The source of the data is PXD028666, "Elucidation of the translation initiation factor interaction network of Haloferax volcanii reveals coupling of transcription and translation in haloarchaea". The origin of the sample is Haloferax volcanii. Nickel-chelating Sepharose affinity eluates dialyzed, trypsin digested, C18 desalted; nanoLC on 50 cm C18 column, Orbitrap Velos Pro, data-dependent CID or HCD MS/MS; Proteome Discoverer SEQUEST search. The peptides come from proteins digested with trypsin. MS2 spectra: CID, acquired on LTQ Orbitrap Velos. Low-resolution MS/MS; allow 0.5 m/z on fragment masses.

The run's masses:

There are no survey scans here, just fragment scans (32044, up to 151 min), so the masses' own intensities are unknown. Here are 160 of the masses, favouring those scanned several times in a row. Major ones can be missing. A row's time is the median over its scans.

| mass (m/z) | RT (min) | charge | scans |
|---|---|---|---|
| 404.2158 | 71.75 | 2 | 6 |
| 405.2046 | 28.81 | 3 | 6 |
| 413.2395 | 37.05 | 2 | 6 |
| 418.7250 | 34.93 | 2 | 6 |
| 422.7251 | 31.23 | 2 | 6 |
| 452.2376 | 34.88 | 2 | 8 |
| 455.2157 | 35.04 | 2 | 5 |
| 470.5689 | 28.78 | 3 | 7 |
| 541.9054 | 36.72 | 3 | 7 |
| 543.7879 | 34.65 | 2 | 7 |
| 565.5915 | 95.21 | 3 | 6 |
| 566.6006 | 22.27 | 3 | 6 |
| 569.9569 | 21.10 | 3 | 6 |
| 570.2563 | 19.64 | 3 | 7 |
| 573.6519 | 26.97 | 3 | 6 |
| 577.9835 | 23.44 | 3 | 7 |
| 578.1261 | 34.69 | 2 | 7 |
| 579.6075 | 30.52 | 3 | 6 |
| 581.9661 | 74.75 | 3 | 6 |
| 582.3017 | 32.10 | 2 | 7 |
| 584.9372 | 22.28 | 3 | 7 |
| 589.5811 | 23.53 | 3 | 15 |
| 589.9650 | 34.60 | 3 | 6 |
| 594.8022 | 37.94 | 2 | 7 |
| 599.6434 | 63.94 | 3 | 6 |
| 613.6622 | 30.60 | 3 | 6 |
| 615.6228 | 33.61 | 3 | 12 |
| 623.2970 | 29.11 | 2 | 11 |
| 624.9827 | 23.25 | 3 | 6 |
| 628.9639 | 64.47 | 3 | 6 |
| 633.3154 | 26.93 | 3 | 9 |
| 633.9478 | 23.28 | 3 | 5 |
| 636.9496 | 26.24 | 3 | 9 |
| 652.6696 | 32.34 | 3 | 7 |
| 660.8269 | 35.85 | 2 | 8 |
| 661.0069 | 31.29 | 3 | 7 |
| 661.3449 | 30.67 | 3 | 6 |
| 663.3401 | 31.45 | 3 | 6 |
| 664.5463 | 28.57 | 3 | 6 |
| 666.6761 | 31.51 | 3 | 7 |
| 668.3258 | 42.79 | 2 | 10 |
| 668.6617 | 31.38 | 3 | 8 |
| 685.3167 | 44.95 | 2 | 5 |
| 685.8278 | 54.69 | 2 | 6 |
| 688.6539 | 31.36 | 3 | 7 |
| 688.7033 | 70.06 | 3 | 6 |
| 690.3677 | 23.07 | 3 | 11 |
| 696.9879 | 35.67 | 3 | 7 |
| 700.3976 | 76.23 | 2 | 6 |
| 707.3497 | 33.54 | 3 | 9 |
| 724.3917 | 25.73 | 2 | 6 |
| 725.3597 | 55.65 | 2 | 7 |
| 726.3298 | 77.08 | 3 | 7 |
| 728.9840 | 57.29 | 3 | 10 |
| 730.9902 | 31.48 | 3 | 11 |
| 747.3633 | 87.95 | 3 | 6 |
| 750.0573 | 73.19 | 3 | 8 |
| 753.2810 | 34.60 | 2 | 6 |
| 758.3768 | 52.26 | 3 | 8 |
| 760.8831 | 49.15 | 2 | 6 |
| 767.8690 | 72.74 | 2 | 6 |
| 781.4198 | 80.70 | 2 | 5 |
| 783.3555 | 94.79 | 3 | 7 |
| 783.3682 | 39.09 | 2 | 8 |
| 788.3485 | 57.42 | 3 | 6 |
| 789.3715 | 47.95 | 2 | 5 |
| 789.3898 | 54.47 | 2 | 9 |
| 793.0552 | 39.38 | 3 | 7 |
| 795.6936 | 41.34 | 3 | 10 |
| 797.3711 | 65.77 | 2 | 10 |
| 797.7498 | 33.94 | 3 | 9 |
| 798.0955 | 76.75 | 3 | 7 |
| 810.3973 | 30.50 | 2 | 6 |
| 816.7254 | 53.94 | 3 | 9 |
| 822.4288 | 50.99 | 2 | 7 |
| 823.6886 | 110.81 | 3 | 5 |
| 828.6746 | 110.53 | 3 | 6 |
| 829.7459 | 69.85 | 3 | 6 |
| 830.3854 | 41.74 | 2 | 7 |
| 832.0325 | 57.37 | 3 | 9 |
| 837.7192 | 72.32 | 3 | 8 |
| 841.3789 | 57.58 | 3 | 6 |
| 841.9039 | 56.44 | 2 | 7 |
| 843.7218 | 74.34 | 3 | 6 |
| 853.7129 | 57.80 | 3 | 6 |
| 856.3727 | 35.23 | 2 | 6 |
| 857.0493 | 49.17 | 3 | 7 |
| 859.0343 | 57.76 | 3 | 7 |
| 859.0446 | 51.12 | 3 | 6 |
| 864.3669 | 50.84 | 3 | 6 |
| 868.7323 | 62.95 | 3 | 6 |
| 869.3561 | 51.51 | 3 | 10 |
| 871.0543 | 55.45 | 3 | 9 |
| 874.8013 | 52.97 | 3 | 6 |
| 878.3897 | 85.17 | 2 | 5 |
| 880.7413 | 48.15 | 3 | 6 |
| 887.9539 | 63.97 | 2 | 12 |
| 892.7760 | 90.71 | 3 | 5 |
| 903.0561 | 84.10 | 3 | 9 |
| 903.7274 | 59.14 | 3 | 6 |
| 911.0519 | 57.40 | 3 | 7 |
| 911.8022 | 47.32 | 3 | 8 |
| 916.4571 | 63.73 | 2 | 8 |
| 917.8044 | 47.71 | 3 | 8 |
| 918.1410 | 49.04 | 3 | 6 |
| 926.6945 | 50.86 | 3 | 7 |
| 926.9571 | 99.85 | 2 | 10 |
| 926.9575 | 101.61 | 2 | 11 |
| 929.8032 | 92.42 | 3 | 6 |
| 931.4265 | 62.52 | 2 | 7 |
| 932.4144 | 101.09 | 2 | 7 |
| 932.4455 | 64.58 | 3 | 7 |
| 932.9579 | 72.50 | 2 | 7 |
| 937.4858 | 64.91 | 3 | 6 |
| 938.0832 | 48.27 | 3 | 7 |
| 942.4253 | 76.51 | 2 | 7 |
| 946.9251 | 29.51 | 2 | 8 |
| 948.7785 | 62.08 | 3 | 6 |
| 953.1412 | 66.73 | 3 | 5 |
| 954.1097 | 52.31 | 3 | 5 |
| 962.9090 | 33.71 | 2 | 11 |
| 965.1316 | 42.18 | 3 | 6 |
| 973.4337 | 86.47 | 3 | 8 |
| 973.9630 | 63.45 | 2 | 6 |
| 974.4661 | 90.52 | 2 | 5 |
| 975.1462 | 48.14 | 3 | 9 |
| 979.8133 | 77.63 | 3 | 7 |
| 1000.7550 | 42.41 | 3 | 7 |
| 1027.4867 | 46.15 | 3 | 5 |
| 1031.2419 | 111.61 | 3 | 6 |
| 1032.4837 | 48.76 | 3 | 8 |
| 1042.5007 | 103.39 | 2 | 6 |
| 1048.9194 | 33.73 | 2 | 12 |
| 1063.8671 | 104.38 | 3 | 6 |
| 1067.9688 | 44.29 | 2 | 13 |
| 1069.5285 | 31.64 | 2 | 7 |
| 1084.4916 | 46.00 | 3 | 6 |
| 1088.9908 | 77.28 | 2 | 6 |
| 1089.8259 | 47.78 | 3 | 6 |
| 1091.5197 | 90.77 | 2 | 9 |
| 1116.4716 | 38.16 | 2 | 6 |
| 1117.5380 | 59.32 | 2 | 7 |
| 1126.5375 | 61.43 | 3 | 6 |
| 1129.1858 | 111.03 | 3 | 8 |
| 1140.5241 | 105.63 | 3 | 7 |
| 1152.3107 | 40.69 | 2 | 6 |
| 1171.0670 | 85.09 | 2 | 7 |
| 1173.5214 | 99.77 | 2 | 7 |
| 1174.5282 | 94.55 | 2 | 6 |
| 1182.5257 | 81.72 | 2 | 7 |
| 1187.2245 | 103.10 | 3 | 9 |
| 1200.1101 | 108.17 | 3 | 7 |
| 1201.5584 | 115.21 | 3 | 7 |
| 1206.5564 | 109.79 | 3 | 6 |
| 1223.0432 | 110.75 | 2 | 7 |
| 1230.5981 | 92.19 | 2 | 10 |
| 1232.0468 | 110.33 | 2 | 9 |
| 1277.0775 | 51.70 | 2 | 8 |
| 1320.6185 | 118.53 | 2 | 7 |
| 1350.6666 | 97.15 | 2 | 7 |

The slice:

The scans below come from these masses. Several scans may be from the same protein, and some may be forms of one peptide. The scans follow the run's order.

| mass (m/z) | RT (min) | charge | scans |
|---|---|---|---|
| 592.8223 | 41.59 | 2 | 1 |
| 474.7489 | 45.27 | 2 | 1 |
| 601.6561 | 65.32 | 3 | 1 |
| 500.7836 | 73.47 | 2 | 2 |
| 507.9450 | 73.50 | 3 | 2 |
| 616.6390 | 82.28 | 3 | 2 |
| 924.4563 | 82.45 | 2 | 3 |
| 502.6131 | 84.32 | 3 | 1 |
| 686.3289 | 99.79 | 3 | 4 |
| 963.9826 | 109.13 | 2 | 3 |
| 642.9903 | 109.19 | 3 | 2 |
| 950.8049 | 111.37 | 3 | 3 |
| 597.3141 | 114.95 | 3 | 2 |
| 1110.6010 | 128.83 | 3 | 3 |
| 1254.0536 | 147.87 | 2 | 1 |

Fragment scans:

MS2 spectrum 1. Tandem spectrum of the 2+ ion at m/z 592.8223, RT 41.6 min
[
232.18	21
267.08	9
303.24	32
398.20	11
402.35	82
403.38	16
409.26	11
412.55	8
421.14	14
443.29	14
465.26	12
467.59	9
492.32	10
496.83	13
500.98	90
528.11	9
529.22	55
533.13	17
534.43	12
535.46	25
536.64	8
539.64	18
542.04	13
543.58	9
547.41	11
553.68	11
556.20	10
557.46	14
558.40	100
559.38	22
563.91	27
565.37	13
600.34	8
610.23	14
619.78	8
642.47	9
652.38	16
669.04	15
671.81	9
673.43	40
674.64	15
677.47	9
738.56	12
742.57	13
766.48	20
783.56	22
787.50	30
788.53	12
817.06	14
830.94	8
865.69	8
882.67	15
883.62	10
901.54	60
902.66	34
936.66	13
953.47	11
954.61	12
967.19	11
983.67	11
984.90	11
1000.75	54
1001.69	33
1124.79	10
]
Putative peptide: AIVNNDGVVAGR (confident)
From: Carboxypeptidase Q (JK351_13955, A0A8T5C345)
What each peak is:
[
232.18	21 y2
267.08	9 ?
303.24	32 y3
398.20	11 b4
402.35	82 y4
403.38	16 y4 isotope
409.26	11 ?
412.55	8 ?
421.14	14 ?
443.29	14 ?
465.26	12 ?
467.59	9 ?
492.32	10 ?
496.83	13 ?
500.98	90 y10²⁺
528.11	9 ?
529.22	55 ?
533.13	17 ?
534.43	12 ?
535.46	25 ?
536.64	8 ?
539.64	18 ?
542.04	13 ?
543.58	9 ?
547.41	11 ?
553.68	11 ?
556.20	10 ?
557.46	14 y11²⁺
558.40	100 y6
559.38	22 y6 isotope
563.91	27 ?
565.37	13 ?
600.34	8 ?
610.23	14 ?
619.78	8 ?
642.47	9 ?
652.38	16 ?
669.04	15 ?
671.81	9 ?
673.43	40 y7
674.64	15 ?
677.47	9 ?
738.56	12 ?
742.57	13 ?
766.48	20 b8-NH3
783.56	22 b8
787.50	30 y8
788.53	12 y8 isotope
817.06	14 ?
830.94	8 ?
865.69	8 ?
882.67	15 b9
883.62	10 b9 isotope
901.54	60 y9
902.66	34 y9 isotope
936.66	13 b10-NH3
953.47	11 ?
954.61	12 ?
967.19	11 ?
983.67	11 ?
984.90	11 ?
1000.75	54 y10
1001.69	33 y10 isotope
1124.79	10 ?
]

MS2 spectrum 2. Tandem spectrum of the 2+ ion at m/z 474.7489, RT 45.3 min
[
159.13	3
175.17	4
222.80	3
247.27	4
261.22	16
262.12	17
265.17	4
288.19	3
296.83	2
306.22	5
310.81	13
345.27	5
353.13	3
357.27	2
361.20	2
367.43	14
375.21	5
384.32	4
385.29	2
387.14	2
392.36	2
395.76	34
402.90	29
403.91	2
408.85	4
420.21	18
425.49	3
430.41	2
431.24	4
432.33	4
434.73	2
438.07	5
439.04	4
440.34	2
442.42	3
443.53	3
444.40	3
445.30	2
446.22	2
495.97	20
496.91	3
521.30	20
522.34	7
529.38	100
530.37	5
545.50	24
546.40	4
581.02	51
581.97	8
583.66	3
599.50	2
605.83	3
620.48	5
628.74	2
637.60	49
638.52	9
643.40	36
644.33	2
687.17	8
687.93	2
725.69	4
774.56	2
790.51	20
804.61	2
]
Putative peptide: SAFNPSGIR (confident)
From: Serine hydroxymethyltransferase (glyA1, D4GXG2)
What each peak is:
[
159.13	3 b2
175.17	4 y1
222.80	3 ?
247.27	4 ?
261.22	16 ?
262.12	17 ?
265.17	4 ?
288.19	3 ?
296.83	2 ?
306.22	5 b3
310.81	13 ?
345.27	5 y3
353.13	3 ?
357.27	2 ?
361.20	2 ?
367.43	14 ?
375.21	5 ?
384.32	4 ?
385.29	2 ?
387.14	2 ?
392.36	2 ?
395.76	34 y7²⁺
402.90	29 ?
403.91	2 ?
408.85	4 ?
420.21	18 b4
425.49	3 ?
430.41	2 ?
431.24	4 ?
432.33	4 y4
434.73	2 ?
438.07	5 ?
439.04	4 ?
440.34	2 ?
442.42	3 ?
443.53	3 ?
444.40	3 ?
445.30	2 ?
446.22	2 ?
495.97	20 ?
496.91	3 ?
521.30	20 ?
522.34	7 ?
529.38	100 y5
530.37	5 y5 isotope
545.50	24 ?
546.40	4 ?
581.02	51 ?
581.97	8 ?
583.66	3 ?
599.50	2 ?
605.83	3 ?
620.48	5 ?
628.74	2 ?
637.60	49 ?
638.52	9 ?
643.40	36 y6
644.33	2 ?
687.17	8 ?
687.93	2 ?
725.69	4 ?
774.56	2 ?
790.51	20 y7
804.61	2 ?
]

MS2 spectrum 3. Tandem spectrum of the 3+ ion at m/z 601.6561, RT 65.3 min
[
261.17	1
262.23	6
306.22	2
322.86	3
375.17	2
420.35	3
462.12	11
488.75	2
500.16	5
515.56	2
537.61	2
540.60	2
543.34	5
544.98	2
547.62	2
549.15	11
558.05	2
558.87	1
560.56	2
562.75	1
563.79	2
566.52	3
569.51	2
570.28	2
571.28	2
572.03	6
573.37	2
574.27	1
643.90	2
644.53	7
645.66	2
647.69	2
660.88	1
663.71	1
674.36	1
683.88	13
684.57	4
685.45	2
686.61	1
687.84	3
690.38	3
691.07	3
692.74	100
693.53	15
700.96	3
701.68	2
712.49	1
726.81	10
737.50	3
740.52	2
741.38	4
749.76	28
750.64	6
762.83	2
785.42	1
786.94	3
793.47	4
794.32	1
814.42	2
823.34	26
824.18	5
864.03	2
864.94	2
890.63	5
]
Putative peptide: SAFNPSGIRAGTPGLTTR (probable)
From: Serine hydroxymethyltransferase (glyA1, D4GXG2)
What each peak is:
[
261.17	1 ?
262.23	6 ?
306.22	2 ?
322.86	3 ?
375.17	2 ?
420.35	3 b4
462.12	11 y14³⁺
488.75	2 ?
500.16	5 ?
515.56	2 y10²⁺
537.61	2 ?
540.60	2 ?
543.34	5 ?
544.98	2 ?
547.62	2 ?
549.15	11 y16³⁺
558.05	2 ?
558.87	1 ?
560.56	2 ?
562.75	1 ?
563.79	2 ?
566.52	3 ?
569.51	2 ?
570.28	2 ?
571.28	2 ?
572.03	6 ?
573.37	2 ?
574.27	1 ?
643.90	2 y13²⁺
644.53	7 ?
645.66	2 ?
647.69	2 ?
660.88	1 ?
663.71	1 ?
674.36	1 ?
683.88	13 y14-NH3²⁺ or y14-H2O²⁺
684.57	4 ?
685.45	2 ?
686.61	1 ?
687.84	3 ?
690.38	3 ?
691.07	3 ?
692.74	100 y14²⁺
693.53	15 ?
700.96	3 ?
701.68	2 ?
712.49	1 ?
726.81	10 ?
737.50	3 ?
740.52	2 ?
741.38	4 ?
749.76	28 y15²⁺
750.64	6 ?
762.83	2 ?
785.42	1 ?
786.94	3 ?
793.47	4 ?
794.32	1 ?
814.42	2 ?
823.34	26 y16²⁺
824.18	5 ?
864.03	2 ?
864.94	2 ?
890.63	5 ?
]

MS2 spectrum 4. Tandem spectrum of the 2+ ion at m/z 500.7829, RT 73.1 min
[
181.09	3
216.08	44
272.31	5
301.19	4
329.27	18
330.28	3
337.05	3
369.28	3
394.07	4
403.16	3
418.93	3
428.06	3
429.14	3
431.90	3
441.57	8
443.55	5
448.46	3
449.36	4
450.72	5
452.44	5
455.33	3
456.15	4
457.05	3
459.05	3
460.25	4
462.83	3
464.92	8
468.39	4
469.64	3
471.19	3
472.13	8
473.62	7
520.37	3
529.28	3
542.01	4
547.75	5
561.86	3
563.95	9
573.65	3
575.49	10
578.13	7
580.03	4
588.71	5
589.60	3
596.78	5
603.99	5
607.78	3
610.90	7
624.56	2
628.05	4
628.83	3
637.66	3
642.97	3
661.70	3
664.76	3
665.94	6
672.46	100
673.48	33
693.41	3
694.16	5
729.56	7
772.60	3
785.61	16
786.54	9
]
Putative peptide: SQIPFGVPR (confident)
From: HTR-like protein (FQA18_08190, A0A558GBG9)
What each peak is:
[
181.09	3 ?
216.08	44 b2
272.31	5 y2
301.19	4 ?
329.27	18 b3
330.28	3 ?
337.05	3 ?
369.28	3 ?
394.07	4 ?
403.16	3 ?
418.93	3 ?
428.06	3 ?
429.14	3 ?
431.90	3 ?
441.57	8 ?
443.55	5 ?
448.46	3 ?
449.36	4 ?
450.72	5 ?
452.44	5 ?
455.33	3 ?
456.15	4 ?
457.05	3 ?
459.05	3 ?
460.25	4 ?
462.83	3 ?
464.92	8 ?
468.39	4 ?
469.64	3 ?
471.19	3 ?
472.13	8 ?
473.62	7 ?
520.37	3 ?
529.28	3 ?
542.01	4 ?
547.75	5 ?
561.86	3 ?
563.95	9 ?
573.65	3 ?
575.49	10 y5
578.13	7 ?
580.03	4 ?
588.71	5 ?
589.60	3 ?
596.78	5 ?
603.99	5 ?
607.78	3 ?
610.90	7 ?
624.56	2 ?
628.05	4 ?
628.83	3 ?
637.66	3 ?
642.97	3 ?
661.70	3 ?
664.76	3 ?
665.94	6 ?
672.46	100 y6
673.48	33 y6 isotope
693.41	3 ?
694.16	5 ?
729.56	7 b7
772.60	3 ?
785.61	16 y7
786.54	9 y7 isotope
]

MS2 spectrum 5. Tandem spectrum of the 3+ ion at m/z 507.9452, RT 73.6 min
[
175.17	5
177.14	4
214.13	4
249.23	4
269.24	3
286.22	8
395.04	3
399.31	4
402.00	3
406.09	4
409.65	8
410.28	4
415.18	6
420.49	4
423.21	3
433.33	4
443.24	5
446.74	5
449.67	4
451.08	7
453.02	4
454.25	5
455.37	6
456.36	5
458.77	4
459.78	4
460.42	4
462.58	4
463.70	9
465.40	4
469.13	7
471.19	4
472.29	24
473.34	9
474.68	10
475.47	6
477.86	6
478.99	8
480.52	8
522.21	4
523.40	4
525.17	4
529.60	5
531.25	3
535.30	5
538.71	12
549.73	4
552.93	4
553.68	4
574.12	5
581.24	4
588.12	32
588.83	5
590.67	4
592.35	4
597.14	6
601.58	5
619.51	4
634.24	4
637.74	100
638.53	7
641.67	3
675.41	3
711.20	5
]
Putative peptide: TM(ox)VVQEFRGVLAR (confident)
From: HTR-like protein (FQA18_08190, A0A558GBG9)
What each peak is:
[
175.17	5 y1
177.14	4 ?
214.13	4 ?
249.23	4 ?
269.24	3 ?
286.22	8 ?
395.04	3 ?
399.31	4 ?
402.00	3 ?
406.09	4 ?
409.65	8 ?
410.28	4 ?
415.18	6 ?
420.49	4 ?
423.21	3 ?
433.33	4 ?
443.24	5 ?
446.74	5 ?
449.67	4 ?
451.08	7 ?
453.02	4 ?
454.25	5 ?
455.37	6 ?
456.36	5 ?
458.77	4 ?
459.78	4 ?
460.42	4 ?
462.58	4 ?
463.70	9 ?
465.40	4 ?
469.13	7 ?
471.19	4 ?
472.29	24 ?
473.34	9 ?
474.68	10 y8²⁺ or y12³⁺
475.47	6 ?
477.86	6 ?
478.99	8 ?
480.52	8 ?
522.21	4 ?
523.40	4 ?
525.17	4 ?
529.60	5 ?
531.25	3 ?
535.30	5 ?
538.71	12 y9²⁺
549.73	4 ?
552.93	4 ?
553.68	4 ?
574.12	5 ?
581.24	4 ?
588.12	32 y10²⁺
588.83	5 ?
590.67	4 ?
592.35	4 ?
597.14	6 ?
601.58	5 ?
619.51	4 ?
634.24	4 ?
637.74	100 y11²⁺
638.53	7 ?
641.67	3 ?
675.41	3 ?
711.20	5 ?
]

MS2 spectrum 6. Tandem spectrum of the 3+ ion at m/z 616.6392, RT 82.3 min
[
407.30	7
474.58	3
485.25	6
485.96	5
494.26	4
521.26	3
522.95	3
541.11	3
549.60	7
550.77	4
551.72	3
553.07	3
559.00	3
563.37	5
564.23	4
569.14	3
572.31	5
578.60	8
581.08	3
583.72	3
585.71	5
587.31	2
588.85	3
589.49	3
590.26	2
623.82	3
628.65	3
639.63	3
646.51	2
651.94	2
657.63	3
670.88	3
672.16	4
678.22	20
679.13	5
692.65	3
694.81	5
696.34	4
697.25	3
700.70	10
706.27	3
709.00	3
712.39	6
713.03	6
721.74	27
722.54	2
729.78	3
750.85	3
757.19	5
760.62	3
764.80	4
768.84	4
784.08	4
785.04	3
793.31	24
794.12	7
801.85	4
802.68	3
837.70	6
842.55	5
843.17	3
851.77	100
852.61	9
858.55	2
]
Putative peptide: MMVSHKDLVDVVSPYQ (confident)
From: DNA-directed RNA polymerase subunit Rpo10 (rpo10, A0A8T5CJN9)
What each peak is:
[
407.30	7 ?
474.58	3 ?
485.25	6 ?
485.96	5 ?
494.26	4 y4
521.26	3 ?
522.95	3 ?
541.11	3 ?
549.60	7 ?
550.77	4 ?
551.72	3 ?
553.07	3 ?
559.00	3 ?
563.37	5 ?
564.23	4 ?
569.14	3 ?
572.31	5 ?
578.60	8 b10²⁺
581.08	3 ?
583.72	3 ?
585.71	5 ?
587.31	2 ?
588.85	3 ?
589.49	3 ?
590.26	2 ?
623.82	3 ?
628.65	3 ?
639.63	3 ?
646.51	2 ?
651.94	2 ?
657.63	3 ?
670.88	3 ?
672.16	4 ?
678.22	20 b12²⁺
679.13	5 ?
692.65	3 ?
694.81	5 ?
696.34	4 ?
697.25	3 ?
700.70	10 y12²⁺
706.27	3 ?
709.00	3 ?
712.39	6 ?
713.03	6 ?
721.74	27 b13²⁺
722.54	2 ?
729.78	3 ?
750.85	3 ?
757.19	5 ?
760.62	3 ?
764.80	4 ?
768.84	4 ?
784.08	4 ?
785.04	3 ?
793.31	24 y14²⁺
794.12	7 ?
801.85	4 ?
802.68	3 ?
837.70	6 ?
842.55	5 ?
843.17	3 ?
851.77	100 b15²⁺
852.61	9 ?
858.55	2 ?
]

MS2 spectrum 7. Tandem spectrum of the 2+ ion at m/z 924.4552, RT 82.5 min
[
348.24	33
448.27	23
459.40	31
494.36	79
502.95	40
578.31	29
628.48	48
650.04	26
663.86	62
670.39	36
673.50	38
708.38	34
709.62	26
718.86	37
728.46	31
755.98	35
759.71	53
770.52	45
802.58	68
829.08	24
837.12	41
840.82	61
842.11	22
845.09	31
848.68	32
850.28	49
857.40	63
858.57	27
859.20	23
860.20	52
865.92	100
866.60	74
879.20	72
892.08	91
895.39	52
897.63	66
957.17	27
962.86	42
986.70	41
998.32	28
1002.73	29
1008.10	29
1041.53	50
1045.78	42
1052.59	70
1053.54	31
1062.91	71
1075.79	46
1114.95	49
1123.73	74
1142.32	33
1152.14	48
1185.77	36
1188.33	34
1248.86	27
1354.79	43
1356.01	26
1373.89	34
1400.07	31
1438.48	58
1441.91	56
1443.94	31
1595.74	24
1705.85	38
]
Putative peptide: MMVSHKDLVDVVSPYQ (probable)
From: DNA-directed RNA polymerase subunit Rpo10 (rpo10, A0A8T5CJN9)
What each peak is:
[
348.24	33 ?
448.27	23 ?
459.40	31 ?
494.36	79 y4
502.95	40 ?
578.31	29 ?
628.48	48 ?
650.04	26 ?
663.86	62 ?
670.39	36 ?
673.50	38 ?
708.38	34 ?
709.62	26 ?
718.86	37 ?
728.46	31 ?
755.98	35 ?
759.71	53 ?
770.52	45 ?
802.58	68 ?
829.08	24 ?
837.12	41 ?
840.82	61 ?
842.11	22 ?
845.09	31 ?
848.68	32 ?
850.28	49 ?
857.40	63 ?
858.57	27 ?
859.20	23 y15²⁺
860.20	52 ?
865.92	100 ?
866.60	74 ?
879.20	72 ?
892.08	91 ?
895.39	52 ?
897.63	66 ?
957.17	27 ?
962.86	42 ?
986.70	41 ?
998.32	28 ?
1002.73	29 y9-NH3
1008.10	29 ?
1041.53	50 b9
1045.78	42 ?
1052.59	70 ?
1053.54	31 ?
1062.91	71 ?
1075.79	46 ?
1114.95	49 ?
1123.73	74 ?
1142.32	33 ?
1152.14	48 ?
1185.77	36 ?
1188.33	34 ?
1248.86	27 ?
1354.79	43 b12
1356.01	26 ?
1373.89	34 ?
1400.07	31 y12
1438.48	58 ?
1441.91	56 b13
1443.94	31 ?
1595.74	24 ?
1705.85	38 ?
]

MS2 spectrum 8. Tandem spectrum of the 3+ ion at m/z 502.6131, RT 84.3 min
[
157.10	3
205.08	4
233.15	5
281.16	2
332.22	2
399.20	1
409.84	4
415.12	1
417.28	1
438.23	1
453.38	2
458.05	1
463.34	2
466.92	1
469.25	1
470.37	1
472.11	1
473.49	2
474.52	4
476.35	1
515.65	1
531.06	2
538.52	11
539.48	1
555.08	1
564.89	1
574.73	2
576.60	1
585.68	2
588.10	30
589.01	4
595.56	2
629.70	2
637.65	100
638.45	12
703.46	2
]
Relative to scan 5, the neutral mass is about 16.00 Da lighter. The peaks in common include that scan's y9²⁺, y10²⁺ and y11²⁺.
Putative peptide: TMVVQEFRGVLAR (confident)
From: HTR-like protein (FQA18_08190, A0A558GBG9)
What each peak is:
[
157.10	3 y1-H2O
205.08	4 a2
233.15	5 b2
281.16	2 ?
332.22	2 b3
399.20	1 ?
409.84	4 ?
415.12	1 ?
417.28	1 ?
438.23	1 ?
453.38	2 ?
458.05	1 ?
463.34	2 ?
466.92	1 ?
469.25	1 ?
470.37	1 ?
472.11	1 ?
473.49	2 ?
474.52	4 y8²⁺
476.35	1 ?
515.65	1 ?
531.06	2 ?
538.52	11 y9²⁺
539.48	1 ?
555.08	1 ?
564.89	1 ?
574.73	2 b10²⁺
576.60	1 ?
585.68	2 ?
588.10	30 y10²⁺
589.01	4 ?
595.56	2 ?
629.70	2 ?
637.65	100 y11²⁺
638.45	12 ?
703.46	2 ?
]

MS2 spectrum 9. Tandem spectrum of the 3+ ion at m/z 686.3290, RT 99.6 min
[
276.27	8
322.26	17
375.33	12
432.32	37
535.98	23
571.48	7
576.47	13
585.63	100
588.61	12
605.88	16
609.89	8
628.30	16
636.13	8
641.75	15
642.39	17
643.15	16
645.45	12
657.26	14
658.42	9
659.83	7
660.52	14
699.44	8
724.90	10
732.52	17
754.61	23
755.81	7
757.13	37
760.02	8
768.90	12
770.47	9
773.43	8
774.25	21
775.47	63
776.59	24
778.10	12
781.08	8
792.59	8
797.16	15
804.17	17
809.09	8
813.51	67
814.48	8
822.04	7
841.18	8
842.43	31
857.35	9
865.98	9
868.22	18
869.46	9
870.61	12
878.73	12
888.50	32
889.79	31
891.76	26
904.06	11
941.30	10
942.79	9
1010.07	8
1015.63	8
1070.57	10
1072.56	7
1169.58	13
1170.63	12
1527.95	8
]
Putative peptide: AREGDEDPAEVLDDLGVTR (confident)
From: DNA-directed RNA polymerase subunit Rpo10 (rpo10, A0A8T5CJN9)
What each peak is:
[
276.27	8 y2
322.26	17 ?
375.33	12 y3
432.32	37 y4
535.98	23 b10²⁺
571.48	7 ?
576.47	13 b11-H2O²⁺
585.63	100 b11²⁺
588.61	12 ?
605.88	16 ?
609.89	8 ?
628.30	16 ?
636.13	8 ?
641.75	15 b12²⁺
642.39	17 ?
643.15	16 ?
645.45	12 ?
657.26	14 ?
658.42	9 ?
659.83	7 ?
660.52	14 y6
699.44	8 b13²⁺
724.90	10 ?
732.52	17 ?
754.61	23 ?
755.81	7 ?
757.13	37 b14²⁺
760.02	8 ?
768.90	12 ?
770.47	9 ?
773.43	8 b7
774.25	21 ?
775.47	63 y7
776.59	24 y7 isotope
778.10	12 ?
781.08	8 ?
792.59	8 ?
797.16	15 ?
804.17	17 ?
809.09	8 ?
813.51	67 b15²⁺
814.48	8 ?
822.04	7 ?
841.18	8 ?
842.43	31 ?
857.35	9 ?
865.98	9 ?
868.22	18 ?
869.46	9 ?
870.61	12 b8 or y8-H2O
878.73	12 ?
888.50	32 y8
889.79	31 ?
891.76	26 b17²⁺
904.06	11 ?
941.30	10 b9
942.79	9 ?
1010.07	8 ?
1015.63	8 ?
1070.57	10 b10
1072.56	7 ?
1169.58	13 b11
1170.63	12 b11 isotope
1527.95	8 ?
]

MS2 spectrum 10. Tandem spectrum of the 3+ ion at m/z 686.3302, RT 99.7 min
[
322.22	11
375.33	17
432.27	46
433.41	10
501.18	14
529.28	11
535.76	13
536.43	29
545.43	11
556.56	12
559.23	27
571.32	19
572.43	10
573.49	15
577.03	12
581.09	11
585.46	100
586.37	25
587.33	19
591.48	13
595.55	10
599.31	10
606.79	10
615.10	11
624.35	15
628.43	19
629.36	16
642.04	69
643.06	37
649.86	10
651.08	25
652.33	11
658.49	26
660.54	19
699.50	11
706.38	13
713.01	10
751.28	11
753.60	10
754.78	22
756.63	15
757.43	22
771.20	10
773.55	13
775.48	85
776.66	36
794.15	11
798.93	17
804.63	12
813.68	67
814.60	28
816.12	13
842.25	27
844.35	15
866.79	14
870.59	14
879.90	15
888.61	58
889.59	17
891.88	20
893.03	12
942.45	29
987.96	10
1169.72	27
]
The same precursor as scan 9 and at about the same time. Recurring here: that scan's b13²⁺, b15²⁺, b17²⁺, y3, y4, y6, y7 and y8.
Putative peptide: AREGDEDPAEVLDDLGVTR (confident)
From: DNA-directed RNA polymerase subunit Rpo10 (rpo10, A0A8T5CJN9)
What each peak is:
[
322.22	11 ?
375.33	17 y3
432.27	46 y4
433.41	10 y4 isotope
501.18	14 ?
529.28	11 b5
535.76	13 b10²⁺
536.43	29 ?
545.43	11 y5
556.56	12 ?
559.23	27 y10²⁺
571.32	19 ?
572.43	10 ?
573.49	15 ?
577.03	12 ?
581.09	11 ?
585.46	100 b11²⁺
586.37	25 ?
587.33	19 ?
591.48	13 ?
595.55	10 ?
599.31	10 ?
606.79	10 ?
615.10	11 ?
624.35	15 ?
628.43	19 ?
629.36	16 ?
642.04	69 b12²⁺
643.06	37 ?
649.86	10 ?
651.08	25 ?
652.33	11 ?
658.49	26 b6
660.54	19 y6
699.50	11 b13²⁺
706.38	13 ?
713.01	10 ?
751.28	11 ?
753.60	10 ?
754.78	22 ?
756.63	15 ?
757.43	22 ?
771.20	10 ?
773.55	13 b7
775.48	85 y7
776.66	36 y7 isotope
794.15	11 ?
798.93	17 ?
804.63	12 ?
813.68	67 b15²⁺
814.60	28 ?
816.12	13 ?
842.25	27 b16²⁺ or y16-H2O²⁺
844.35	15 ?
866.79	14 ?
870.59	14 b8 or y8-H2O
879.90	15 ?
888.61	58 y8
889.59	17 y8 isotope
891.88	20 b17²⁺
893.03	12 ?
942.45	29 ?
987.96	10 ?
1169.72	27 b11 or y11-H2O
]

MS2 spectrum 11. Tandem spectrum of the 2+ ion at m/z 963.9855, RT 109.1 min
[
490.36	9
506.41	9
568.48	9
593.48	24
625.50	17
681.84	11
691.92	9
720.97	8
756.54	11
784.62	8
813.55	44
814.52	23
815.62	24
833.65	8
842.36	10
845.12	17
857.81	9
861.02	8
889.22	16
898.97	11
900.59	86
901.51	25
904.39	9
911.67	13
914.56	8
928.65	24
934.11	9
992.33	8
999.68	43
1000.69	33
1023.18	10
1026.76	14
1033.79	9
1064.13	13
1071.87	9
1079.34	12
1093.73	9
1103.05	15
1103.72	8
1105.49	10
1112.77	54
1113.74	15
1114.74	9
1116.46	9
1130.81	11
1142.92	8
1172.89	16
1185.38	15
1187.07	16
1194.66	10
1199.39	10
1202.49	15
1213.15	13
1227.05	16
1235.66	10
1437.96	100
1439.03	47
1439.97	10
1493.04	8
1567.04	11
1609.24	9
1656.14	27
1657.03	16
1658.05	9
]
Putative peptide: AAAFEPDIIVSGYSAYPR (confident)
From: Serine hydroxymethyltransferase (glyA1, D4GXG2)
What each peak is:
[
490.36	9 b5
506.41	9 y4
568.48	9 ?
593.48	24 y5
625.50	17 ?
681.84	11 ?
691.92	9 ?
720.97	8 ?
756.54	11 y6
784.62	8 ?
813.55	44 y7
814.52	23 y7 isotope
815.62	24 b8
833.65	8 ?
842.36	10 ?
845.12	17 ?
857.81	9 y15²⁺
861.02	8 ?
889.22	16 ?
898.97	11 ?
900.59	86 y8
901.51	25 y8 isotope
904.39	9 ?
911.67	13 ?
914.56	8 ?
928.65	24 b9
934.11	9 ?
992.33	8 ?
999.68	43 y9
1000.69	33 y9 isotope
1023.18	10 ?
1026.76	14 ?
1033.79	9 ?
1064.13	13 ?
1071.87	9 ?
1079.34	12 ?
1093.73	9 ?
1103.05	15 ?
1103.72	8 ?
1105.49	10 ?
1112.77	54 y10
1113.74	15 y10 isotope
1114.74	9 ?
1116.46	9 ?
1130.81	11 ?
1142.92	8 ?
1172.89	16 ?
1185.38	15 ?
1187.07	16 ?
1194.66	10 ?
1199.39	10 ?
1202.49	15 ?
1213.15	13 ?
1227.05	16 ?
1235.66	10 ?
1437.96	100 y13
1439.03	47 y13 isotope
1439.97	10 ?
1493.04	8 b15
1567.04	11 y14
1609.24	9 ?
1656.14	27 ?
1657.03	16 ?
1658.05	9 ?
]

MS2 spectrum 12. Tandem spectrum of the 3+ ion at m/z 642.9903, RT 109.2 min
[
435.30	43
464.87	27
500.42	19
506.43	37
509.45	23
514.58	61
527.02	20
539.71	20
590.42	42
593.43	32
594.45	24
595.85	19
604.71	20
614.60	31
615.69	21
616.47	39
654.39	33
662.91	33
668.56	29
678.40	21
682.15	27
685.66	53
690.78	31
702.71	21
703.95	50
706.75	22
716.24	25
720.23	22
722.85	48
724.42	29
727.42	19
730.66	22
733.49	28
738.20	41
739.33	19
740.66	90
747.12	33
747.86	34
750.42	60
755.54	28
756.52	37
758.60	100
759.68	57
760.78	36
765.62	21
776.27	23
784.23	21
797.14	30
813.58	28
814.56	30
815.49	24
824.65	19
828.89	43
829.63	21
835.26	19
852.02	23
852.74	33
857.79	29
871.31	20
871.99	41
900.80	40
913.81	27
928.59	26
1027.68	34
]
Same neutral mass as scan 11, at another charge and at about the same time. Recurring here: scan 11's y4, y5, y6, y7 and y15²⁺.
Putative peptide: AAAFEPDIIVSGYSAYPR (confident)
From: Serine hydroxymethyltransferase (glyA1, D4GXG2)
What each peak is:
[
435.30	43 y3
464.87	27 b9²⁺
500.42	19 y9²⁺
506.43	37 y4
509.45	23 ?
514.58	61 b10²⁺
527.02	20 ?
539.71	20 ?
590.42	42 ?
593.43	32 y5
594.45	24 ?
595.85	19 ?
604.71	20 ?
614.60	31 ?
615.69	21 ?
616.47	39 ?
654.39	33 ?
662.91	33 ?
668.56	29 ?
678.40	21 ?
682.15	27 ?
685.66	53 ?
690.78	31 ?
702.71	21 ?
703.95	50 ?
706.75	22 ?
716.24	25 ?
720.23	22 ?
722.85	48 ?
724.42	29 ?
727.42	19 ?
730.66	22 ?
733.49	28 ?
738.20	41 ?
739.33	19 ?
740.66	90 ?
747.12	33 b15²⁺
747.86	34 ?
750.42	60 ?
755.54	28 ?
756.52	37 y6
758.60	100 ?
759.68	57 ?
760.78	36 ?
765.62	21 ?
776.27	23 ?
784.23	21 y14²⁺
797.14	30 ?
813.58	28 y7
814.56	30 ?
815.49	24 ?
824.65	19 ?
828.89	43 ?
829.63	21 ?
835.26	19 ?
852.02	23 ?
852.74	33 ?
857.79	29 y15²⁺
871.31	20 ?
871.99	41 ?
900.80	40 ?
913.81	27 ?
928.59	26 b9 or y17²⁺
1027.68	34 b10
]

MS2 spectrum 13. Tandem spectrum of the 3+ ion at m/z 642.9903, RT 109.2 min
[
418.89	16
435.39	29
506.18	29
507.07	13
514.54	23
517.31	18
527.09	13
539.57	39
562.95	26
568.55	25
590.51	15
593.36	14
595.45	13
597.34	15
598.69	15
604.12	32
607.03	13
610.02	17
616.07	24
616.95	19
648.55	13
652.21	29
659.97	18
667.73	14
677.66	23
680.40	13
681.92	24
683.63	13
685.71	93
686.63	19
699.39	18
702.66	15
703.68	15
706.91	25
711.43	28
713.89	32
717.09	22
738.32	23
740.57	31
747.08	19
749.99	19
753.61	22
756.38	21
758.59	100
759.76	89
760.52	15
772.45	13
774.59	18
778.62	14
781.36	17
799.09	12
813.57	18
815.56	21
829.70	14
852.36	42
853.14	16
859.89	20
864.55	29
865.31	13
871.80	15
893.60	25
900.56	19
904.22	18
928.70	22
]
Same precursor as scan 12 and at about the same time. Recurring here: scan 12's b10²⁺, b15²⁺, y3, y5, y6 and y7.
Putative peptide: AAAFEPDIIVSGYSAYPR (probable)
From: Serine hydroxymethyltransferase (glyA1, D4GXG2)
What each peak is:
[
418.89	16 ?
435.39	29 y3
506.18	29 ?
507.07	13 ?
514.54	23 b10²⁺
517.31	18 ?
527.09	13 ?
539.57	39 ?
562.95	26 ?
568.55	25 ?
590.51	15 ?
593.36	14 y5
595.45	13 ?
597.34	15 ?
598.69	15 ?
604.12	32 ?
607.03	13 ?
610.02	17 ?
616.07	24 ?
616.95	19 ?
648.55	13 ?
652.21	29 ?
659.97	18 ?
667.73	14 ?
677.66	23 ?
680.40	13 ?
681.92	24 ?
683.63	13 ?
685.71	93 ?
686.63	19 ?
699.39	18 ?
702.66	15 ?
703.68	15 ?
706.91	25 ?
711.43	28 ?
713.89	32 ?
717.09	22 ?
738.32	23 ?
740.57	31 ?
747.08	19 b15²⁺
749.99	19 ?
753.61	22 ?
756.38	21 y6
758.59	100 ?
759.76	89 ?
760.52	15 ?
772.45	13 ?
774.59	18 ?
778.62	14 ?
781.36	17 ?
799.09	12 ?
813.57	18 y7
815.56	21 b8
829.70	14 ?
852.36	42 ?
853.14	16 ?
859.89	20 ?
864.55	29 ?
865.31	13 ?
871.80	15 ?
893.60	25 ?
900.56	19 y8
904.22	18 ?
928.70	22 y17²⁺ or b9
]

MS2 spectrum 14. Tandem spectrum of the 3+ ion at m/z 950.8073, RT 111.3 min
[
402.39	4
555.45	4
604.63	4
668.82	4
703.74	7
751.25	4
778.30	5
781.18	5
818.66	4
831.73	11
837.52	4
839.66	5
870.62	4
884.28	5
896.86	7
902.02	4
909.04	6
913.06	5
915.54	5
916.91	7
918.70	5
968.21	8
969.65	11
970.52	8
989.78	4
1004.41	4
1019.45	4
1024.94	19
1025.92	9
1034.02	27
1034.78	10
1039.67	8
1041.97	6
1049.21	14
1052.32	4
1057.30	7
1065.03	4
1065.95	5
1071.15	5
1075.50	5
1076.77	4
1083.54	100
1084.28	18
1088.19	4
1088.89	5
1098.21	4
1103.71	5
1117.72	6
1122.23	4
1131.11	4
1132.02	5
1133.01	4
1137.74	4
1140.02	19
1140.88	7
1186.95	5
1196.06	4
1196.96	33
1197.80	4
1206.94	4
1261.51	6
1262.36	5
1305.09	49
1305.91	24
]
Putative peptide: LESENIVQFETEINESGLDVSDVRK (confident)
From: HTR-like protein (FQA18_08190, A0A558GBG9)
What each peak is:
[
402.39	4 y3
555.45	4 ?
604.63	4 ?
668.82	4 ?
703.74	7 ?
751.25	4 ?
778.30	5 ?
781.18	5 ?
818.66	4 ?
831.73	11 y15²⁺
837.52	4 ?
839.66	5 ?
870.62	4 ?
884.28	5 ?
896.86	7 ?
902.02	4 ?
909.04	6 ?
913.06	5 ?
915.54	5 ?
916.91	7 ?
918.70	5 ?
968.21	8 ?
969.65	11 y17²⁺
970.52	8 ?
989.78	4 ?
1004.41	4 ?
1019.45	4 ?
1024.94	19 y18-H2O²⁺ or y18-NH3²⁺
1025.92	9 ?
1034.02	27 ?
1034.78	10 ?
1039.67	8 ?
1041.97	6 ?
1049.21	14 ?
1052.32	4 ?
1057.30	7 ?
1065.03	4 ?
1065.95	5 ?
1071.15	5 ?
1075.50	5 y10
1076.77	4 ?
1083.54	100 y19²⁺
1084.28	18 ?
1088.19	4 ?
1088.89	5 ?
1098.21	4 ?
1103.71	5 ?
1117.72	6 ?
1122.23	4 ?
1131.11	4 ?
1132.02	5 ?
1133.01	4 ?
1137.74	4 ?
1140.02	19 y20²⁺
1140.88	7 ?
1186.95	5 ?
1196.06	4 ?
1196.96	33 y21²⁺
1197.80	4 ?
1206.94	4 ?
1261.51	6 ?
1262.36	5 ?
1305.09	49 y23²⁺
1305.91	24 ?
]

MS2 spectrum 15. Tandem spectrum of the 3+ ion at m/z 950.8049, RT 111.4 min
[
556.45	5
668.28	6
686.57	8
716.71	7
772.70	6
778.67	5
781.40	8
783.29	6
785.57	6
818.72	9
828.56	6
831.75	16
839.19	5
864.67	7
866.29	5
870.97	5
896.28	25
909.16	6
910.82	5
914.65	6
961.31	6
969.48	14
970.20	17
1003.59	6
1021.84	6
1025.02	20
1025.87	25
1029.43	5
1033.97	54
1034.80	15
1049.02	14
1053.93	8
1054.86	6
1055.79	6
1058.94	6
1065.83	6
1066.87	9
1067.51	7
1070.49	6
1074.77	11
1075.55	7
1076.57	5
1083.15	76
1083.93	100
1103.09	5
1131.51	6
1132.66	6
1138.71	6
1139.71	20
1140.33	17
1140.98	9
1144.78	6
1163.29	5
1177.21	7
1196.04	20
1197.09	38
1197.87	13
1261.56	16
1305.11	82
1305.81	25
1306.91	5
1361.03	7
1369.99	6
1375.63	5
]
The same precursor as scan 14 and at about the same time. Recurring here: that scan's y15²⁺, y17²⁺, y19²⁺, y20²⁺, y21²⁺ and y23²⁺.
Putative peptide: LESENIVQFETEINESGLDVSDVRK (confident)
From: HTR-like protein (FQA18_08190, A0A558GBG9)
What each peak is:
[
556.45	5 ?
668.28	6 b6-H2O
686.57	8 b6 or y6-NH3
716.71	7 ?
772.70	6 ?
778.67	5 ?
781.40	8 ?
783.29	6 ?
785.57	6 b7
818.72	9 ?
828.56	6 ?
831.75	16 y15²⁺
839.19	5 ?
864.67	7 ?
866.29	5 ?
870.97	5 ?
896.28	25 y16²⁺
909.16	6 ?
910.82	5 ?
914.65	6 ?
961.31	6 ?
969.48	14 y17²⁺
970.20	17 ?
1003.59	6 ?
1021.84	6 ?
1025.02	20 ?
1025.87	25 ?
1029.43	5 ?
1033.97	54 y18²⁺
1034.80	15 ?
1049.02	14 ?
1053.93	8 ?
1054.86	6 ?
1055.79	6 ?
1058.94	6 ?
1065.83	6 ?
1066.87	9 ?
1067.51	7 ?
1070.49	6 ?
1074.77	11 b19²⁺ or y19-NH3²⁺
1075.55	7 ?
1076.57	5 ?
1083.15	76 y19²⁺
1083.93	100 ?
1103.09	5 ?
1131.51	6 ?
1132.66	6 ?
1138.71	6 ?
1139.71	20 y20²⁺
1140.33	17 ?
1140.98	9 ?
1144.78	6 ?
1163.29	5 ?
1177.21	7 ?
1196.04	20 ?
1197.09	38 y21²⁺
1197.87	13 ?
1261.56	16 y22²⁺
1305.11	82 y23²⁺
1305.81	25 ?
1306.91	5 ?
1361.03	7 ?
1369.99	6 ?
1375.63	5 ?
]

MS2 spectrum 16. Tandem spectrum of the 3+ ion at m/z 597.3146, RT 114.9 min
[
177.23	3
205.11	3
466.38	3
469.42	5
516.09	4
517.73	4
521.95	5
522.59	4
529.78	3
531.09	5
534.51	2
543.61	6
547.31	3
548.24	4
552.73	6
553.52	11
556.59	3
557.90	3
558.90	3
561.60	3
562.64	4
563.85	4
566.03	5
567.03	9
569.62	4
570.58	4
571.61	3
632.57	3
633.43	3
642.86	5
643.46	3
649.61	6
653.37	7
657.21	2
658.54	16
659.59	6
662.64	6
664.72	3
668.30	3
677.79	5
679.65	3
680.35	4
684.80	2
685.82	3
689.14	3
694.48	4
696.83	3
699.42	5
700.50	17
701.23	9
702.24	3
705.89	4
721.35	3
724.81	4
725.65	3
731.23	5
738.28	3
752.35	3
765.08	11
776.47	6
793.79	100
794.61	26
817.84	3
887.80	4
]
Putative peptide: GFGEDEIREVGELIVK (confident)
From: Serine hydroxymethyltransferase (glyA1, D4GXG2)
What each peak is:
[
177.23	3 ?
205.11	3 b2
466.38	3 ?
469.42	5 ?
516.09	4 ?
517.73	4 ?
521.95	5 ?
522.59	4 ?
529.78	3 ?
531.09	5 ?
534.51	2 ?
543.61	6 ?
547.31	3 ?
548.24	4 ?
552.73	6 ?
553.52	11 ?
556.59	3 ?
557.90	3 ?
558.90	3 ?
561.60	3 ?
562.64	4 ?
563.85	4 ?
566.03	5 ?
567.03	9 b10²⁺
569.62	4 ?
570.58	4 ?
571.61	3 ?
632.57	3 ?
633.43	3 ?
642.86	5 ?
643.46	3 ?
649.61	6 ?
653.37	7 ?
657.21	2 ?
658.54	16 y6
659.59	6 y6 isotope
662.64	6 ?
664.72	3 ?
668.30	3 ?
677.79	5 ?
679.65	3 ?
680.35	4 ?
684.80	2 ?
685.82	3 ?
689.14	3 ?
694.48	4 ?
696.83	3 ?
699.42	5 ?
700.50	17 y12²⁺
701.23	9 ?
702.24	3 ?
705.89	4 ?
721.35	3 ?
724.81	4 ?
725.65	3 ?
731.23	5 ?
738.28	3 ?
752.35	3 ?
765.08	11 y13²⁺
776.47	6 ?
793.79	100 y14²⁺
794.61	26 ?
817.84	3 ?
887.80	4 ?
]

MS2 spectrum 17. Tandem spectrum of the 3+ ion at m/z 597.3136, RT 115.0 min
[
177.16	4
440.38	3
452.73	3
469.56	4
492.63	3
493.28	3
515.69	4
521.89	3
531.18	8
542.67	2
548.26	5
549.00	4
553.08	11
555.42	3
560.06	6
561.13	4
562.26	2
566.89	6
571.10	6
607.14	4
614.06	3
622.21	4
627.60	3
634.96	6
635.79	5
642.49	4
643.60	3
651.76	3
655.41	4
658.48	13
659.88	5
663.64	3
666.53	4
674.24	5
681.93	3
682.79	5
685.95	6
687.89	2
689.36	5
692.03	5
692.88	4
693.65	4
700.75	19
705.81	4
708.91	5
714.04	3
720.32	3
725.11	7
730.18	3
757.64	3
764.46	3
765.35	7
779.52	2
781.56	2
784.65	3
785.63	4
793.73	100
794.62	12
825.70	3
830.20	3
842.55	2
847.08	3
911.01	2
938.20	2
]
The same precursor as scan 16 and at about the same time. The peaks in common include scan 16's y6, y12²⁺ and y14²⁺.
Putative peptide: GFGEDEIREVGELIVK (confident)
From: Serine hydroxymethyltransferase (glyA1, D4GXG2)
What each peak is:
[
177.16	4 ?
440.38	3 ?
452.73	3 ?
469.56	4 ?
492.63	3 ?
493.28	3 ?
515.69	4 ?
521.89	3 ?
531.18	8 ?
542.67	2 ?
548.26	5 ?
549.00	4 ?
553.08	11 ?
555.42	3 ?
560.06	6 ?
561.13	4 ?
562.26	2 ?
566.89	6 ?
571.10	6 ?
607.14	4 ?
614.06	3 ?
622.21	4 ?
627.60	3 ?
634.96	6 ?
635.79	5 ?
642.49	4 ?
643.60	3 ?
651.76	3 ?
655.41	4 ?
658.48	13 y6
659.88	5 ?
663.64	3 ?
666.53	4 ?
674.24	5 ?
681.93	3 ?
682.79	5 ?
685.95	6 ?
687.89	2 ?
689.36	5 ?
692.03	5 ?
692.88	4 ?
693.65	4 ?
700.75	19 y12²⁺
705.81	4 ?
708.91	5 ?
714.04	3 ?
720.32	3 ?
725.11	7 ?
730.18	3 ?
757.64	3 ?
764.46	3 ?
765.35	7 ?
779.52	2 ?
781.56	2 ?
784.65	3 ?
785.63	4 ?
793.73	100 y14²⁺
794.62	12 ?
825.70	3 ?
830.20	3 ?
842.55	2 ?
847.08	3 ?
911.01	2 ?
938.20	2 ?
]

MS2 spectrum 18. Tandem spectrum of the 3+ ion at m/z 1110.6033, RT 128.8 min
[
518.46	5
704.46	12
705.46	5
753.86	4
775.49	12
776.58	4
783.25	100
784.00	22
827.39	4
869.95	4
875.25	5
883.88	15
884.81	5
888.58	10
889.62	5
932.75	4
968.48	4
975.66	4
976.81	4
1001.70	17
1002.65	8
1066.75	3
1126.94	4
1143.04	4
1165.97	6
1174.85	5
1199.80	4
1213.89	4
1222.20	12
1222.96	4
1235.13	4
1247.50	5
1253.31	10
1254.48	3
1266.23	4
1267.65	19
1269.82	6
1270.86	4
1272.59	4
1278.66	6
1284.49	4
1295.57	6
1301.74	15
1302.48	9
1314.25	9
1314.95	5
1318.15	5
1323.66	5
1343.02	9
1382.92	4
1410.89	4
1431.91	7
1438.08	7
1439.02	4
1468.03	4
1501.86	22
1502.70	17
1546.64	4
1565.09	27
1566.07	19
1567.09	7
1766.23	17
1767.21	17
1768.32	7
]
Putative peptide: SQIPFGVPRLDSIIGGGAPPGNVVLLAGESGAGAR (probable)
From: HTR-like protein (FQA18_08190, A0A558GBG9)
What each peak is:
[
518.46	5 y6
704.46	12 y8
705.46	5 y8 isotope
753.86	4 ?
775.49	12 y9
776.58	4 y9 isotope
783.25	100 y17²⁺
784.00	22 ?
827.39	4 ?
869.95	4 ?
875.25	5 ?
883.88	15 b18²⁺
884.81	5 ?
888.58	10 y10
889.62	5 y10 isotope
932.75	4 ?
968.48	4 ?
975.66	4 ?
976.81	4 ?
1001.70	17 y11
1002.65	8 y11 isotope
1066.75	3 ?
1126.94	4 ?
1143.04	4 ?
1165.97	6 ?
1174.85	5 y26²⁺
1199.80	4 y13
1213.89	4 ?
1222.20	12 ?
1222.96	4 ?
1235.13	4 ?
1247.50	5 ?
1253.31	10 ?
1254.48	3 ?
1266.23	4 ?
1267.65	19 ?
1269.82	6 ?
1270.86	4 ?
1272.59	4 ?
1278.66	6 ?
1284.49	4 ?
1295.57	6 ?
1301.74	15 ?
1302.48	9 ?
1314.25	9 ?
1314.95	5 ?
1318.15	5 ?
1323.66	5 ?
1343.02	9 ?
1382.92	4 a13
1410.89	4 b13
1431.91	7 ?
1438.08	7 ?
1439.02	4 ?
1468.03	4 y16
1501.86	22 ?
1502.70	17 ?
1546.64	4 ?
1565.09	27 y17
1566.07	19 y17 isotope
1567.09	7 ?
1766.23	17 b18
1767.21	17 b18 isotope
1768.32	7 ?
]

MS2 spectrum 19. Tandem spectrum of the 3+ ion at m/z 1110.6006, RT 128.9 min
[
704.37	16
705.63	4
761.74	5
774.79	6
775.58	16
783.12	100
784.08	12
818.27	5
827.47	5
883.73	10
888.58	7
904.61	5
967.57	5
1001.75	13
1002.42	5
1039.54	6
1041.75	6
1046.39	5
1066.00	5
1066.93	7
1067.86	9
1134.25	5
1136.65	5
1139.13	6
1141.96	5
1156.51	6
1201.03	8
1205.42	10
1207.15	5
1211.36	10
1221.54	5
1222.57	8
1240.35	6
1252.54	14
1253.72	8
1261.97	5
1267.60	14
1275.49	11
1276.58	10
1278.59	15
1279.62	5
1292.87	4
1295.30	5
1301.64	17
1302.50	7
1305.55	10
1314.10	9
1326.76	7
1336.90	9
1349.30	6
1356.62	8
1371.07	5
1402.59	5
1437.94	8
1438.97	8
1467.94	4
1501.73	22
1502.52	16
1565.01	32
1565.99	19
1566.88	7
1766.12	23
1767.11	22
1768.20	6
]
The same precursor as scan 18 and at about the same time. Recurring here: that scan's b18²⁺, y8, y9, y10, y11, y16, y17 and y17²⁺.
Putative peptide: SQIPFGVPRLDSIIGGGAPPGNVVLLAGESGAGAR (probable)
From: HTR-like protein (FQA18_08190, A0A558GBG9)
What each peak is:
[
704.37	16 y8
705.63	4 ?
761.74	5 ?
774.79	6 ?
775.58	16 y9
783.12	100 y17²⁺
784.08	12 ?
818.27	5 ?
827.47	5 ?
883.73	10 b18²⁺
888.58	7 y10
904.61	5 ?
967.57	5 ?
1001.75	13 y11
1002.42	5 ?
1039.54	6 ?
1041.75	6 ?
1046.39	5 ?
1066.00	5 ?
1066.93	7 ?
1067.86	9 a10
1134.25	5 ?
1136.65	5 ?
1139.13	6 ?
1141.96	5 ?
1156.51	6 ?
1201.03	8 ?
1205.42	10 ?
1207.15	5 ?
1211.36	10 ?
1221.54	5 ?
1222.57	8 ?
1240.35	6 ?
1252.54	14 ?
1253.72	8 ?
1261.97	5 ?
1267.60	14 ?
1275.49	11 ?
1276.58	10 ?
1278.59	15 b26²⁺
1279.62	5 ?
1292.87	4 ?
1295.30	5 ?
1301.64	17 y28²⁺
1302.50	7 ?
1305.55	10 ?
1314.10	9 b27²⁺ or y14
1326.76	7 ?
1336.90	9 ?
1349.30	6 ?
1356.62	8 ?
1371.07	5 ?
1402.59	5 ?
1437.94	8 ?
1438.97	8 ?
1467.94	4 y16
1501.73	22 y32²⁺
1502.52	16 ?
1565.01	32 y17
1565.99	19 y17 isotope
1566.88	7 ?
1766.12	23 b18
1767.11	22 b18 isotope
1768.20	6 ?
]

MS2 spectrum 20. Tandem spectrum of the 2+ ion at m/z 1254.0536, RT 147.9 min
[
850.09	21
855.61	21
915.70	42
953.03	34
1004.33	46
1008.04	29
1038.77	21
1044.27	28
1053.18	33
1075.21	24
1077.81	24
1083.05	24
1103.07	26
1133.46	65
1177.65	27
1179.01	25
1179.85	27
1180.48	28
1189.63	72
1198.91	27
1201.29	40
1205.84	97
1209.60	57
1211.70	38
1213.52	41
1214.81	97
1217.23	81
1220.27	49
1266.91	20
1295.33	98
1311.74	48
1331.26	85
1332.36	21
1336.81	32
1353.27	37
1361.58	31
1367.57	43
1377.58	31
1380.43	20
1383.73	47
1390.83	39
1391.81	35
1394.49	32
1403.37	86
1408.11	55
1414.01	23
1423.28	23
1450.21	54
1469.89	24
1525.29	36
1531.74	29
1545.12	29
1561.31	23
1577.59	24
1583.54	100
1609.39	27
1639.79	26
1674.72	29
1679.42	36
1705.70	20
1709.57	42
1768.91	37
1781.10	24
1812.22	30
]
Putative peptide: not identified

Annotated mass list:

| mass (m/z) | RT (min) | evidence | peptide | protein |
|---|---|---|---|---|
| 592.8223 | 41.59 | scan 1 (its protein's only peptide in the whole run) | AIVNNDGVVAGR | Carboxypeptidase Q (A0A8T5C345) (rests on one peptide) |
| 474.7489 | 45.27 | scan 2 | SAFNPSGIR | glyA1 |
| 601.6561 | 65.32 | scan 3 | SAFNPSGIRAGTPGLTTR | glyA1 |
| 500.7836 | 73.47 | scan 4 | SQIPFGVPR | HTR-like protein (A0A558GBG9) |
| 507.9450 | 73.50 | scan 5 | TM(ox)VVQEFRGVLAR | HTR-like protein (A0A558GBG9) |
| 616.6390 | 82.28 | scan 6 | MMVSHKDLVDVVSPYQ | rpo10 |
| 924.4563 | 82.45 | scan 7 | MMVSHKDLVDVVSPYQ | rpo10 |
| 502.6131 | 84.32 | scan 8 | TMVVQEFRGVLAR | HTR-like protein (A0A558GBG9) |
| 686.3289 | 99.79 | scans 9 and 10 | AREGDEDPAEVLDDLGVTR | rpo10 |
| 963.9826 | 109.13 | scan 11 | AAAFEPDIIVSGYSAYPR | glyA1 |
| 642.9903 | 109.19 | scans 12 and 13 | AAAFEPDIIVSGYSAYPR | glyA1 |
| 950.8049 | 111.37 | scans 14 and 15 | LESENIVQFETEINESGLDVSDVRK | HTR-like protein (A0A558GBG9) |
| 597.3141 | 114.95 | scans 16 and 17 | GFGEDEIREVGELIVK | glyA1 |
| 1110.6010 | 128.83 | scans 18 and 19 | SQIPFGVPRLDSIIGGGAPPGNVVLLAGESGAGAR | HTR-like protein (A0A558GBG9) |
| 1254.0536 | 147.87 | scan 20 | not assigned | - |

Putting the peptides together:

- Scans 2, 3, 11, 12, 13, 16 and 17: 4 peptides of Serine hydroxymethyltransferase (glyA1, D4GXG2). These scans cover residues 161-178 and 353-386 of its 415 residues.
- Scans 4, 5, 8, 14, 15, 18 and 19: 4 peptides of HTR-like protein (FQA18_08190, A0A558GBG9). These scans cover residues 2-36 and 239-276 of its 278 residues.
- Scans 6, 7, 9 and 10: 2 peptides of DNA-directed RNA polymerase subunit Rpo10 (rpo10, A0A8T5CJN9). These scans cover residues 25-43 and 49-64 of its 64 residues.